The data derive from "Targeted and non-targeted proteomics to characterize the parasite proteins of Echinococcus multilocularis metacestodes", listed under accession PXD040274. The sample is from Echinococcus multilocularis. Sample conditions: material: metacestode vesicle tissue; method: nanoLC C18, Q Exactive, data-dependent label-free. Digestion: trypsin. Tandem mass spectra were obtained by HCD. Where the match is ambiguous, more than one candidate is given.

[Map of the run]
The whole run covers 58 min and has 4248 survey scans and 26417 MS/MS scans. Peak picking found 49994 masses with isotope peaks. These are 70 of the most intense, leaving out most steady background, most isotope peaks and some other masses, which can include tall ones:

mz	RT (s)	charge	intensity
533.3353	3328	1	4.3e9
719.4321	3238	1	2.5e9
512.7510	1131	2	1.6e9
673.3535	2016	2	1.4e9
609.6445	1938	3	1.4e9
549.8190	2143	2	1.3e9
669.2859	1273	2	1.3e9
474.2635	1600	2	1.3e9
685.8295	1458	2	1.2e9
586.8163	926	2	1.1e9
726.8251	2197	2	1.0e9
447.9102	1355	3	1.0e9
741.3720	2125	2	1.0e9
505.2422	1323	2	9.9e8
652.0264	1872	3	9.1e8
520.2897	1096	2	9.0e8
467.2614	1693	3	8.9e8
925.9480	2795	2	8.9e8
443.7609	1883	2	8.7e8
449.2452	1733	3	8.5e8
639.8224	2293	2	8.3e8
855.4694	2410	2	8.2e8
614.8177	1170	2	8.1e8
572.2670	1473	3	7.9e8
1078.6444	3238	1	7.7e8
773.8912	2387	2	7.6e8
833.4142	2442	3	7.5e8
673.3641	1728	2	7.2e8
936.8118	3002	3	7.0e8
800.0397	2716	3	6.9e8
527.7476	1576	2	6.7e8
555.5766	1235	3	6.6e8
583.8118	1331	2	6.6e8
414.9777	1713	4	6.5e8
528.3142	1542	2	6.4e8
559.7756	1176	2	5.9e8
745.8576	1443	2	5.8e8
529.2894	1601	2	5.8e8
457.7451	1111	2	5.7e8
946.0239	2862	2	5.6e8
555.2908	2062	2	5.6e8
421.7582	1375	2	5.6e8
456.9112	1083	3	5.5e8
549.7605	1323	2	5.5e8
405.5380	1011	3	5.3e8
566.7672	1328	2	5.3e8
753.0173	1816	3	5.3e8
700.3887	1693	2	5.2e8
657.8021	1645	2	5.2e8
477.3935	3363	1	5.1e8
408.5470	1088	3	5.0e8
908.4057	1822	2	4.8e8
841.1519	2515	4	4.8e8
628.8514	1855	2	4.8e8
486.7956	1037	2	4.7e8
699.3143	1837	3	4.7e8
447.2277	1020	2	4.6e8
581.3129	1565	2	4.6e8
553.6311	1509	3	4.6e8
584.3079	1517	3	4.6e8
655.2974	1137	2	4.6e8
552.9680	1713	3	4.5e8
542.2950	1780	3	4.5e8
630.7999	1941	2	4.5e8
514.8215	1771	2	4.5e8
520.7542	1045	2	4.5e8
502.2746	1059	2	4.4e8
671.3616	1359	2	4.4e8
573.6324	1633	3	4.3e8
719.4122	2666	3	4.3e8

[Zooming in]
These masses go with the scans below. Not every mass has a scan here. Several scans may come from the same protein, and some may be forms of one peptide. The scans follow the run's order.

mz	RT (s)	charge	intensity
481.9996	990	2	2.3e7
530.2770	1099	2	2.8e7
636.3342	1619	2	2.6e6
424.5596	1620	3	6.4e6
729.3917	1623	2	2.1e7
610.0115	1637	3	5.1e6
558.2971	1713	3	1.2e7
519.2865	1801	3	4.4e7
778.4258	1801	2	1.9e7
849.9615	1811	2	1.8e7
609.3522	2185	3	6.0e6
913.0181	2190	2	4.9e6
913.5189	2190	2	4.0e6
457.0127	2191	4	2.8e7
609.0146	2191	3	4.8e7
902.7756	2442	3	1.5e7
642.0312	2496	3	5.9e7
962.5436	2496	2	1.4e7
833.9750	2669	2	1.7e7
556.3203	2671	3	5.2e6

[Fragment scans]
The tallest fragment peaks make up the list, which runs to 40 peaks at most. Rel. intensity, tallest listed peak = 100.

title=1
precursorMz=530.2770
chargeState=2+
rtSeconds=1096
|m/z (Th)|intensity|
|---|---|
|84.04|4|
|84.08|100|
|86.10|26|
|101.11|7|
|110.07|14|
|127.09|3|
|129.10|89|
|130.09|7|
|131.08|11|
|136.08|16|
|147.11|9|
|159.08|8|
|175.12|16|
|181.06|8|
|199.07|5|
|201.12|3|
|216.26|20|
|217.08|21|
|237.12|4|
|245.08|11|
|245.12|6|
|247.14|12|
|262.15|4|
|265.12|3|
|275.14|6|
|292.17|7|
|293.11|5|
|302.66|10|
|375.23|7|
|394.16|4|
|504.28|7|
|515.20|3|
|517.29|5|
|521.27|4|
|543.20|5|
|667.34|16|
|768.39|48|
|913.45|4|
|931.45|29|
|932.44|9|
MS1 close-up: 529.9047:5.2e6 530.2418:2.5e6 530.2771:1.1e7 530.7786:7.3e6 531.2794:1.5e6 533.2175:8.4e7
Fragment annotation: 175.12 (y1); 262.15 (y2); 375.23 (y3); 504.28 (y4); 667.34 (y5); 768.39 (y6); 931.45 (y7); 292.17 (b2); 245.12 (y2-NH3); 913.45 (y7-H2O); 275.14 (b2-NH3); 101.11 (a1); 521.27 (parent-H2O^2); 394.16 (internal TYE); 84.04 (immonium E-H2O); 84.08 (immonium K-NH3); 86.10 (immonium L/I); 136.08 (immonium Y)
Top candidate: KYTYEISR
Confidence: very strong, 99%
Protein: Lipase maturation factor (EmuJ_000995800, A0A068YFY9)

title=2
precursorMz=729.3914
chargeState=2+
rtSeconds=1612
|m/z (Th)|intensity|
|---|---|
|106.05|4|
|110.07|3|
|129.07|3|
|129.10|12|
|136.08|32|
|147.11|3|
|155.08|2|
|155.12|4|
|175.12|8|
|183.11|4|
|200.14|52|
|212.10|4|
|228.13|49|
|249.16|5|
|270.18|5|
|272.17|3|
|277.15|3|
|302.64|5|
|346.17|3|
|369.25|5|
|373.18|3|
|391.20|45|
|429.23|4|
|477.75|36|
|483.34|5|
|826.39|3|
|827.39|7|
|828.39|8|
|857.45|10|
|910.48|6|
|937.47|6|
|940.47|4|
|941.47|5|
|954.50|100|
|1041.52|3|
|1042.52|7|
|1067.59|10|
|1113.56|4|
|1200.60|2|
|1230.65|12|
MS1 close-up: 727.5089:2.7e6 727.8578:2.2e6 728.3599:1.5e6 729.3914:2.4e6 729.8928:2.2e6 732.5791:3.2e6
Fragment annotation: 175.12 (y1); 272.17 (y2); 857.45 (y8); 429.23 (y8^2); 954.50 (y9); 477.75 (y9^2); 1067.59 (y10); 1230.65 (y11); 228.13 (b2); 391.20 (b3); 937.47 (y9-NH3); 373.18 (b3-H2O); 200.14 (a2); 249.16 (internal IY-CO); 277.15 (internal IY); 136.08 (immonium Y)
Top candidate: NIYLPPTQASTPR
Confidence: very strong, 99%
Protein: Lipase maturation factor (EmuJ_000995800, A0A068YFY9)

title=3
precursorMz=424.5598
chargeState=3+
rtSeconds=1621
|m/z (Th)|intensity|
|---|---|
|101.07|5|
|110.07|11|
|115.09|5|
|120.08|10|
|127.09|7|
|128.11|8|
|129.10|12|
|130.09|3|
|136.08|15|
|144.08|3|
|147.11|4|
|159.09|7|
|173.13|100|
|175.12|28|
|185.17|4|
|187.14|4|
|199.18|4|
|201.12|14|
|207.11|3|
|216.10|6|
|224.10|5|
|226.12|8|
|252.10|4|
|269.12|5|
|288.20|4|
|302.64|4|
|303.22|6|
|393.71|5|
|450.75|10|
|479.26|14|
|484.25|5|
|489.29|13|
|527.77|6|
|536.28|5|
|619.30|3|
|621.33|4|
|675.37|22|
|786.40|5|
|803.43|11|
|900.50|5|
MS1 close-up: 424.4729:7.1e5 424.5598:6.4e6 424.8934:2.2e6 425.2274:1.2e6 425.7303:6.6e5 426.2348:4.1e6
Fragment annotation: 175.12 (y1); 303.22 (y2); 489.29 (y3); 675.37 (y4); 803.43 (y5); 450.75 (y6^2); 479.26 (y7^2); 536.28 (y8^2); 201.12 (b2); 786.40 (y5-NH3); 393.71 (y5-NH3^2); 527.77 (y8-NH3^2); 173.13 (a2); 226.12 (internal PQ); 269.12 (internal NGP); 101.07 (immonium Q); 159.09 (immonium W)
Top candidate: SINGPQWWKR
Confidence: very strong, 99%
Protein: Lipase maturation factor (EmuJ_000995800, A0A068YFY9)

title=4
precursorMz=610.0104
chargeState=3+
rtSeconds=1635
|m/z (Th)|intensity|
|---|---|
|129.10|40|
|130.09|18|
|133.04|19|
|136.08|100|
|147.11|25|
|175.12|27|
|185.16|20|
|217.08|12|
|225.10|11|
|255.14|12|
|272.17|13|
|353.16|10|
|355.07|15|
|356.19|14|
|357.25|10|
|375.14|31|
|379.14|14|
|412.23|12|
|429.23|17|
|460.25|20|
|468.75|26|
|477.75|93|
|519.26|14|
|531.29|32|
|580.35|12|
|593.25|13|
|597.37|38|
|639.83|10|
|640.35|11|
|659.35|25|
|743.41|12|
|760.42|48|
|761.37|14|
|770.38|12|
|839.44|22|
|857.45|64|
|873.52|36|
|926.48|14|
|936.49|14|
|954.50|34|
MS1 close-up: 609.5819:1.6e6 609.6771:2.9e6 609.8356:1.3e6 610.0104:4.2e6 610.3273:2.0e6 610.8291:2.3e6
Fragment annotation: 175.12 (y1); 272.17 (y2); 460.25 (y4); 531.29 (y5); 659.35 (y6); 857.45 (y8); 429.23 (y8^2); 954.50 (y9); 477.75 (y9^2); 597.37 (b5); 873.52 (b7); 255.14 (y2-NH3); 356.19 (y3-NH3); 839.44 (y8-H2O); 936.49 (y9-H2O); 468.75 (y9-H2O^2); 580.35 (b5-NH3); 743.41 (b6-NH3); 136.08 (immonium Y)
Top candidate: KLQNIYLPPTQASTPR via the M+1 peak
Confidence: very strong, 99%
Protein: Lipase maturation factor (EmuJ_000995800, A0A068YFY9)

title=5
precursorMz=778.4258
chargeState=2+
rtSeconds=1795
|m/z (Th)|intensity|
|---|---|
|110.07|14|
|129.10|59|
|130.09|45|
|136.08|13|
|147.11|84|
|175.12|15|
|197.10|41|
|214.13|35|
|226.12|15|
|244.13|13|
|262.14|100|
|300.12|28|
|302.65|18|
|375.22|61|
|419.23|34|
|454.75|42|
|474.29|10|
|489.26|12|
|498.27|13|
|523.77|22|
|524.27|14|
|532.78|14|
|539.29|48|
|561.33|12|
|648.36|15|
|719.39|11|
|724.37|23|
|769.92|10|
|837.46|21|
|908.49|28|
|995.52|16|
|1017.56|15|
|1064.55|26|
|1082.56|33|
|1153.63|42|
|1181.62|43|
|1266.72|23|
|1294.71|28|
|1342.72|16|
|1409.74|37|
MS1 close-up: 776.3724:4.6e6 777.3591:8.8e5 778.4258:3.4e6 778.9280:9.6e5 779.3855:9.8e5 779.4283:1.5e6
Fragment annotation: 147.11 (y1); 262.14 (y2); 375.22 (y3); 474.29 (y4); 561.33 (y5); 648.36 (y6); 719.39 (y7); 1017.56 (y10); 1342.72 (y13); 214.13 (b2); 539.29 (b5); 724.37 (b7); 837.46 (b8); 419.23 (b8^2); 908.49 (b9); 454.75 (b9^2); 995.52 (b10); 498.27 (b10^2); 1082.56 (b11); 1181.62 (b12); 1294.71 (b13); 1409.74 (b14); 129.10 (y1-H2O); 130.09 (y1-NH3); 244.13 (y2-H2O); 197.10 (b2-NH3); 489.26 (b10-H2O^2); 1064.55 (b11-H2O); 532.78 (b11-H2O^2); 1153.63 (a12); 1266.72 (a13); 769.92 (parent-NH3^2)
Top candidate: GRPLDANLASSVLDK
Confidence: very strong, 99%
Protein: Lipase maturation factor (EmuJ_000995800, A0A068YFY9)

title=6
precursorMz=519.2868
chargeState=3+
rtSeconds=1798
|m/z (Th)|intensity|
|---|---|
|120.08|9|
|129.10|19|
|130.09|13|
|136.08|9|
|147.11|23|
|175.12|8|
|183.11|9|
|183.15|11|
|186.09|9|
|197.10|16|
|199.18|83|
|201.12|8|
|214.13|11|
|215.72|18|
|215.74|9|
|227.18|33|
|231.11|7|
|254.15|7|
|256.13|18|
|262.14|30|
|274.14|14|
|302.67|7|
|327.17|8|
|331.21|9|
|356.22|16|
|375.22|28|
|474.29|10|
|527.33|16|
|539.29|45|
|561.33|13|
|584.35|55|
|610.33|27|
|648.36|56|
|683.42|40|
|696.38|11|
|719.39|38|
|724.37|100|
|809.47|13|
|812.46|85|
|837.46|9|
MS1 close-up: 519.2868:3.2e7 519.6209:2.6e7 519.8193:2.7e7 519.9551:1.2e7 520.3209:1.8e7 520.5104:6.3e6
The same neutral mass as scan 5, at another charge and at about the same time. The peaks in common include scan 5's b8, y1, y2, y3, y4, y5, y6 and y7.
Fragment annotation: 147.11 (y1); 262.14 (y2); 375.22 (y3); 474.29 (y4); 561.33 (y5); 648.36 (y6); 719.39 (y7); 214.13 (b2); 539.29 (b5); 610.33 (b6); 724.37 (b7); 837.46 (b8); 129.10 (y1-H2O); 130.09 (y1-NH3); 197.10 (b2-NH3); 696.38 (a7); 809.47 (a8); 186.09 (internal AN); 256.13 (internal SSV-H2O); 274.14 (internal SSV)
Top candidate: GRPLDANLASSVLDK
Confidence: very strong, 99%
Protein: Lipase maturation factor (EmuJ_000995800, A0A068YFY9)

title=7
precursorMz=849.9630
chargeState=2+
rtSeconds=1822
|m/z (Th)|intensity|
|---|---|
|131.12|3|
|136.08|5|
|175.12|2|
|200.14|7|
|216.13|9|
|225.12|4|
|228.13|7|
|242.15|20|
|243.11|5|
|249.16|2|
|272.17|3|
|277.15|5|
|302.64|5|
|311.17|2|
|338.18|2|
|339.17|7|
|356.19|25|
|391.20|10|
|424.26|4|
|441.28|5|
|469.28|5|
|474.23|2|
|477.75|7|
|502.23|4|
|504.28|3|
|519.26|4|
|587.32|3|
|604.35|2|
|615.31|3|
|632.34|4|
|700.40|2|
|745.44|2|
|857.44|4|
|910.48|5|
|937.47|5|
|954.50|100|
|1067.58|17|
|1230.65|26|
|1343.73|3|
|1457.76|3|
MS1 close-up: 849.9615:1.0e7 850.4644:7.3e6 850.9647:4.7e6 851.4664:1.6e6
Against scan 2, the neutral mass is about 241.14 Da heavier. The peaks in common include scan 2's y1, y2, y8, y9, y9^2, y10 and y11. Moved by the same mass: scan 2's b2 to 469.28 (b4 here), b3 to 632.34 (b5 here).
Fragment annotation: 175.12 (y1); 272.17 (y2); 857.44 (y8); 954.50 (y9); 477.75 (y9^2); 1067.58 (y10); 1230.65 (y11); 1343.73 (y12); 1457.76 (y13); 242.15 (b2); 356.19 (b3); 469.28 (b4); 632.34 (b5); 937.47 (y9-NH3); 225.12 (b2-NH3); 338.18 (b3-H2O); 339.17 (b3-NH3); 615.31 (b5-NH3); 441.28 (a4); 604.35 (a5); 200.14 (internal NI-CO); 228.13 (internal NI); 243.11 (internal QN); 249.16 (internal IY-CO); 277.15 (internal IY); 391.20 (internal NIY); 504.28 (internal NIYL); 519.26 (internal QNIY); 136.08 (immonium Y)
Top candidate: LQNIYLPPTQASTPR
Confidence: very strong, 99%
Protein: Lipase maturation factor (EmuJ_000995800, A0A068YFY9)

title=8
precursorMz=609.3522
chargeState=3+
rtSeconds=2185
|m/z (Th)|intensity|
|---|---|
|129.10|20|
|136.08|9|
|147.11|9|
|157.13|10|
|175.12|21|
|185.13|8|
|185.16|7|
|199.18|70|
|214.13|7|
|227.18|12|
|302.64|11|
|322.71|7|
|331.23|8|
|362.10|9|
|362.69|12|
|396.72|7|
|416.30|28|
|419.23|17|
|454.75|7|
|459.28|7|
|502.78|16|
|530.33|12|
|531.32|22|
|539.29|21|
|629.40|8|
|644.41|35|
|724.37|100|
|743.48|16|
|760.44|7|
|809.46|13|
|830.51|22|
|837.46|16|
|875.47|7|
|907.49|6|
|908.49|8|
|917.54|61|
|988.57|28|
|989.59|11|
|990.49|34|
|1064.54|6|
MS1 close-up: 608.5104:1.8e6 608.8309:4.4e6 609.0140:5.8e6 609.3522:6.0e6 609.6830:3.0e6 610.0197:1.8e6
Fragment annotation: 175.12 (y1); 416.30 (y3); 531.32 (y4); 644.41 (y5); 322.71 (y5^2); 743.48 (y6); 830.51 (y7); 917.54 (y8); 988.57 (y9); 214.13 (b2); 539.29 (b5); 724.37 (b7); 362.69 (b7^2); 837.46 (b8); 419.23 (b8^2); 908.49 (b9); 454.75 (b9^2); 1064.54 (b11-H2O); 809.46 (a8); 157.13 (internal LA-CO); 185.13 (internal LA)
Top candidate: GRPLDANLASSVLDKLR via the M+1 peak
Confidence: strong, 90%
Protein: Lipase maturation factor (EmuJ_000995800, A0A068YFY9)

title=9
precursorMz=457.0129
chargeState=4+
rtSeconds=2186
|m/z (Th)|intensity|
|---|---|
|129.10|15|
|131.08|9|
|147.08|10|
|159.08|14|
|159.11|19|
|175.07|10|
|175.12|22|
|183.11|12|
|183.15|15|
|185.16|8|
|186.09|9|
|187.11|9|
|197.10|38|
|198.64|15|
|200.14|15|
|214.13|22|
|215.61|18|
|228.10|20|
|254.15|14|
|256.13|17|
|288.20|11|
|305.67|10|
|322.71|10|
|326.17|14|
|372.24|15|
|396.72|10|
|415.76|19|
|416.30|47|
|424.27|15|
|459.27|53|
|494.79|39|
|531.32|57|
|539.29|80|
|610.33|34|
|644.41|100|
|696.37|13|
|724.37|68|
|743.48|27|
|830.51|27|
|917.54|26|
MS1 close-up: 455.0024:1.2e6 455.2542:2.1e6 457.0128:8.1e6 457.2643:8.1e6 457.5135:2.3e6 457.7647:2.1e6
Compared with scan 6, this peptide measures about 269.18 Da heavier. Shared peaks include scan 6's b2, b5, b6 and b7. Shifted by that mass: scan 6's y1 to 416.30 (y3 here), y2 to 531.32 (y4 here), y3 to 644.41 (y5 here), y4 to 743.48 (y6 here), y5 to 830.51 (y7 here).
Fragment annotation: 175.12 (y1); 288.20 (y2); 416.30 (y3); 531.32 (y4); 644.41 (y5); 322.71 (y5^2); 743.48 (y6); 372.24 (y6^2); 830.51 (y7); 415.76 (y7^2); 917.54 (y8); 459.27 (y8^2); 494.79 (y9^2); 214.13 (b2); 424.27 (b4); 539.29 (b5); 610.33 (b6); 305.67 (b6^2); 724.37 (b7); 200.14 (y3-NH3^2); 197.10 (b2-NH3); 696.37 (b14-H2O^2); 131.08 (internal AS-CO); 147.08 (internal SS-CO); 159.08 (internal AS); 159.11 (internal SV-CO); 175.07 (internal SS); 186.09 (internal AN); 187.11 (internal SV); 326.17 (internal PLD)
Top candidate: GRPLDANLASSVLDKLR
Confidence: very strong, 99%
Protein: Lipase maturation factor (EmuJ_000995800, A0A068YFY9)

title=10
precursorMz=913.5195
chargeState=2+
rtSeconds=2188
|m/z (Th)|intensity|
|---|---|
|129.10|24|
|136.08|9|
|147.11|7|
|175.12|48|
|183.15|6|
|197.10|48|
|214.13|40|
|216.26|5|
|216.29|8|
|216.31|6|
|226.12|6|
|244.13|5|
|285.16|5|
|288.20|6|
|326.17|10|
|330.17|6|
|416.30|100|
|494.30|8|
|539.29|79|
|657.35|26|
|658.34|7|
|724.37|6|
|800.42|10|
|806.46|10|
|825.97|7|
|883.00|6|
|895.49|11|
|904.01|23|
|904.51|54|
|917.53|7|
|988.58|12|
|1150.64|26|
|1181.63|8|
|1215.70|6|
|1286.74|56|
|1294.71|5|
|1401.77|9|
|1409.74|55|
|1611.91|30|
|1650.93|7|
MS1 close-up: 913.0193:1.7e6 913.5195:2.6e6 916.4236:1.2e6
Fragment annotation: 175.12 (y1); 288.20 (y2); 416.30 (y3); 917.53 (y8); 988.58 (y9); 1215.70 (y11); 1286.74 (y12); 1401.77 (y13); 1611.91 (y15); 806.46 (y15^2); 214.13 (b2); 539.29 (b5); 724.37 (b7); 1181.63 (b12); 1294.71 (b13); 1409.74 (b14); 1650.93 (b16); 825.97 (b16^2); 197.10 (b2-NH3); 904.01 (parent-H2O^2); 904.51 (parent-NH3^2); 244.13 (internal DK); 326.17 (internal PLD)
Top candidate: GRPLDANLASSVLDKLR via the M+1 peak
Confidence: very strong, 99%
Protein: Lipase maturation factor (EmuJ_000995800, A0A068YFY9)

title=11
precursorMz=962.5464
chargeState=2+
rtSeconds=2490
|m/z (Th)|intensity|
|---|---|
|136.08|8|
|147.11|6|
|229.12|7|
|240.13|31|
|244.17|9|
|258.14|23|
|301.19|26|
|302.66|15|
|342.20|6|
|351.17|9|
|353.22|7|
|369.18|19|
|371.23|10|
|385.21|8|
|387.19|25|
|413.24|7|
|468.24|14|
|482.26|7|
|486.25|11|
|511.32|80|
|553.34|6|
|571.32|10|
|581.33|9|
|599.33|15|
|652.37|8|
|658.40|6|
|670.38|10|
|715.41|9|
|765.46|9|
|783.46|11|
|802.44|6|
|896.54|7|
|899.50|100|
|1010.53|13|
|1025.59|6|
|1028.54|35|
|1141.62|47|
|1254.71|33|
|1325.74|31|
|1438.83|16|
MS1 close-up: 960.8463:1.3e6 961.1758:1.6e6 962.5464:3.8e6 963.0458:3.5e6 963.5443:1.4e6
Fragment annotation: 147.11 (y1); 244.17 (y2); 301.19 (y3); 511.32 (y5); 658.40 (y6); 715.41 (y7); 802.44 (y8); 899.50 (y9); 1028.54 (y10); 1141.62 (y11); 1254.71 (y12); 1325.74 (y13); 1438.83 (y14); 258.14 (b2); 387.19 (b3); 486.25 (b4); 670.38 (b6); 783.46 (b7); 896.54 (b8); 1025.59 (b9); 1010.53 (y10-H2O); 240.13 (b2-H2O); 369.18 (b3-H2O); 468.24 (b4-H2O); 581.33 (b5-H2O); 652.37 (b6-H2O); 765.46 (b7-H2O); 229.12 (internal EV); 342.20 (internal EVL); 413.24 (internal EVLA)
Top candidate: EKEVLALLEPSGFPIGPK
Confidence: very strong, 99%
Protein: Lipase maturation factor (EmuJ_000995800, A0A068YFY9)

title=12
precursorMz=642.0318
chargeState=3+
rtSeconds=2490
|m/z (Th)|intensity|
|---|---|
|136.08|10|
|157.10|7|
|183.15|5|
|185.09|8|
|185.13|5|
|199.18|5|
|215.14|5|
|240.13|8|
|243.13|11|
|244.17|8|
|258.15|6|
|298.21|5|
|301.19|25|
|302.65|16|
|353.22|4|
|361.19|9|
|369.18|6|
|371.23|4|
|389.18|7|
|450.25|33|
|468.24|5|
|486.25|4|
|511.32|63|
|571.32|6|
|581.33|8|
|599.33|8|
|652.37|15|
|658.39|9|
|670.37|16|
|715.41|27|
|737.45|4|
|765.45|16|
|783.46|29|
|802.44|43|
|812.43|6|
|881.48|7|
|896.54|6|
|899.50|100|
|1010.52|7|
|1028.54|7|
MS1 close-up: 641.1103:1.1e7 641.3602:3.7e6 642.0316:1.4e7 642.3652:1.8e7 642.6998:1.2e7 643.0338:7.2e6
The same neutral mass as scan 11, in a different charge state and at about the same time. Shared peaks include scan 11's y2, y3, y5, y6, y7, y8, y9 and y10.
Fragment annotation: 244.17 (y2); 301.19 (y3); 511.32 (y5); 658.39 (y6); 715.41 (y7); 802.44 (y8); 899.50 (y9); 450.25 (y9^2); 1028.54 (y10); 571.32 (y11^2); 258.15 (b2); 599.33 (b5); 670.37 (b6); 783.46 (b7); 896.54 (b8); 881.48 (y9-H2O); 1010.52 (y10-H2O); 240.13 (b2-H2O); 369.18 (b3-H2O); 185.09 (b3-H2O^2); 468.24 (b4-H2O); 581.33 (b5-H2O); 652.37 (b6-H2O); 765.45 (b7-H2O); 185.13 (internal LA); 215.14 (internal LE-CO); 243.13 (internal LE); 298.21 (internal LAL); 389.18 (internal PSGF)
Top candidate: EKEVLALLEPSGFPIGPK
Confidence: very strong, 99%
Protein: Lipase maturation factor (EmuJ_000995800, A0A068YFY9)

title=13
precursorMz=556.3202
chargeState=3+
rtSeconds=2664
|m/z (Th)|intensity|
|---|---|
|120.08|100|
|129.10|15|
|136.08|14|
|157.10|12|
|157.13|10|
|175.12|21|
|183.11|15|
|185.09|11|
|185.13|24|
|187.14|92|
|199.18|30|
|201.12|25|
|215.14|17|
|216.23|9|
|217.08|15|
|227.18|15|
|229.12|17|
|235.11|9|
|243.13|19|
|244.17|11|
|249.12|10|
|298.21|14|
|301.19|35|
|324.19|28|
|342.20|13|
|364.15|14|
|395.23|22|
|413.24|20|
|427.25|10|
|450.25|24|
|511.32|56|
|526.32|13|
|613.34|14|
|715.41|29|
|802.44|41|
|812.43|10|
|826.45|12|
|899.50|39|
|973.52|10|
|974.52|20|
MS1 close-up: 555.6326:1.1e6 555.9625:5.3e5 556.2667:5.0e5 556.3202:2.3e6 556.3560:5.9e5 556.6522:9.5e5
Against scan 12, the neutral mass is about 257.13 Da lighter. The peaks in common include scan 12's y2, y3, y5, y7, y8, y9 and y9^2. Moved by the same mass: scan 12's b5 to 342.20 (b3 here), b6 to 413.24 (b4 here), b7 to 526.32 (b5 here).
Fragment annotation: 244.17 (y2); 301.19 (y3); 511.32 (y5); 715.41 (y7); 802.44 (y8); 899.50 (y9); 450.25 (y9^2); 229.12 (b2); 342.20 (b3); 413.24 (b4); 526.32 (b5); 129.10 (y1-H2O); 324.19 (b3-H2O); 395.23 (b4-H2O); 201.12 (a2); 157.10 (internal PS-CO); 157.13 (internal LA-CO); 185.09 (internal PS); 185.13 (internal LA); 199.18 (internal LL-CO); 215.14 (internal LE-CO); 227.18 (internal LL); 243.13 (internal LE); 298.21 (internal LAL); 427.25 (internal ALLE); 120.08 (immonium F)
Top candidate: EVLALLEPSGFPIGPK
Confidence: very strong, 99%
Protein: Lipase maturation factor (EmuJ_000995800, A0A068YFY9)

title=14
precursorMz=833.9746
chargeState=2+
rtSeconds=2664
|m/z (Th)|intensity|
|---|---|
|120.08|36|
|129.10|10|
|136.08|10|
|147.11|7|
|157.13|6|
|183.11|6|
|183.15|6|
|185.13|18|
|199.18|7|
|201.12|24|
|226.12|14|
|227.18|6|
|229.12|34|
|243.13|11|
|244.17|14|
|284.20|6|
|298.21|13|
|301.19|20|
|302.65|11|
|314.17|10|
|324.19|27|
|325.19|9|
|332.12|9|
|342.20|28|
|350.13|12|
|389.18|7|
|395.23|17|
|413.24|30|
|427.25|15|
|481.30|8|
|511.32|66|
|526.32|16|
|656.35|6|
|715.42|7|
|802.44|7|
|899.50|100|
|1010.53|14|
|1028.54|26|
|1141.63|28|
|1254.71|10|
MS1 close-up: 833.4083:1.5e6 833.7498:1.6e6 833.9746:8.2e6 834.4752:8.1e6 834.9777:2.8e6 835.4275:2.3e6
The same neutral mass as scan 13, in a different charge state and at about the same time. The peaks in common include scan 13's b4, b5, y2, y3, y5, y7, y8 and y9.
Fragment annotation: 147.11 (y1); 244.17 (y2); 301.19 (y3); 511.32 (y5); 715.42 (y7); 802.44 (y8); 899.50 (y9); 1028.54 (y10); 1141.63 (y11); 1254.71 (y12); 229.12 (b2); 342.20 (b3); 413.24 (b4); 526.32 (b5); 129.10 (y1-H2O); 1010.53 (y10-H2O); 324.19 (b3-H2O); 395.23 (b4-H2O); 201.12 (a2); 157.13 (internal LA-CO); 185.13 (internal LA); 199.18 (internal LL-CO); 227.18 (internal LL); 243.13 (internal LE); 284.20 (internal VLA); 298.21 (internal LAL); 389.18 (internal PSGF); 427.25 (internal ALLE); 120.08 (immonium F)
Top candidate: EVLALLEPSGFPIGPK
Confidence: very strong, 99%
Protein: Lipase maturation factor (EmuJ_000995800, A0A068YFY9)

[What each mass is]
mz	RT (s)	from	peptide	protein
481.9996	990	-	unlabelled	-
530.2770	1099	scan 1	KYTYEISR	Lipase maturation factor (A0A068YFY9)
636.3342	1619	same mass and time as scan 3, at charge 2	SINGPQWWKR	Lipase maturation factor (A0A068YFY9)
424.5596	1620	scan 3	SINGPQWWKR	Lipase maturation factor (A0A068YFY9)
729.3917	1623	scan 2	NIYLPPTQASTPR	Lipase maturation factor (A0A068YFY9)
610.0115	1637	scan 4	KLQNIYLPPTQASTPR via the M+1 peak	Lipase maturation factor (A0A068YFY9)
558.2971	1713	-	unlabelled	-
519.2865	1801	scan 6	GRPLDANLASSVLDK	Lipase maturation factor (A0A068YFY9)
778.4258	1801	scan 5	GRPLDANLASSVLDK	Lipase maturation factor (A0A068YFY9)
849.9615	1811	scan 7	LQNIYLPPTQASTPR	Lipase maturation factor (A0A068YFY9)
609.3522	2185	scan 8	GRPLDANLASSVLDKLR via the M+1 peak	Lipase maturation factor (A0A068YFY9)
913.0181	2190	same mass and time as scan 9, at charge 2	GRPLDANLASSVLDKLR	Lipase maturation factor (A0A068YFY9)
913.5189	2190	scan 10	GRPLDANLASSVLDKLR via the M+1 peak	Lipase maturation factor (A0A068YFY9)
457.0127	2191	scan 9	GRPLDANLASSVLDKLR	Lipase maturation factor (A0A068YFY9)
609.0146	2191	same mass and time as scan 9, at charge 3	GRPLDANLASSVLDKLR	Lipase maturation factor (A0A068YFY9)
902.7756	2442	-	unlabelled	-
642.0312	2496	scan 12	EKEVLALLEPSGFPIGPK	Lipase maturation factor (A0A068YFY9)
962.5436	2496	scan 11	EKEVLALLEPSGFPIGPK	Lipase maturation factor (A0A068YFY9)
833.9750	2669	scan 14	EVLALLEPSGFPIGPK	Lipase maturation factor (A0A068YFY9)
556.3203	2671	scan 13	EVLALLEPSGFPIGPK	Lipase maturation factor (A0A068YFY9)

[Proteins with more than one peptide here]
- Scans 1, 2, 3, 4, 5, 6, 7, 8, 9, 10, 11, 12, 13 and 14: 9 peptides of Lipase maturation factor (EmuJ_000995800, A0A068YFY9). These scans cover residues 507-524, 530-563 and 579-595 of its 621 residues.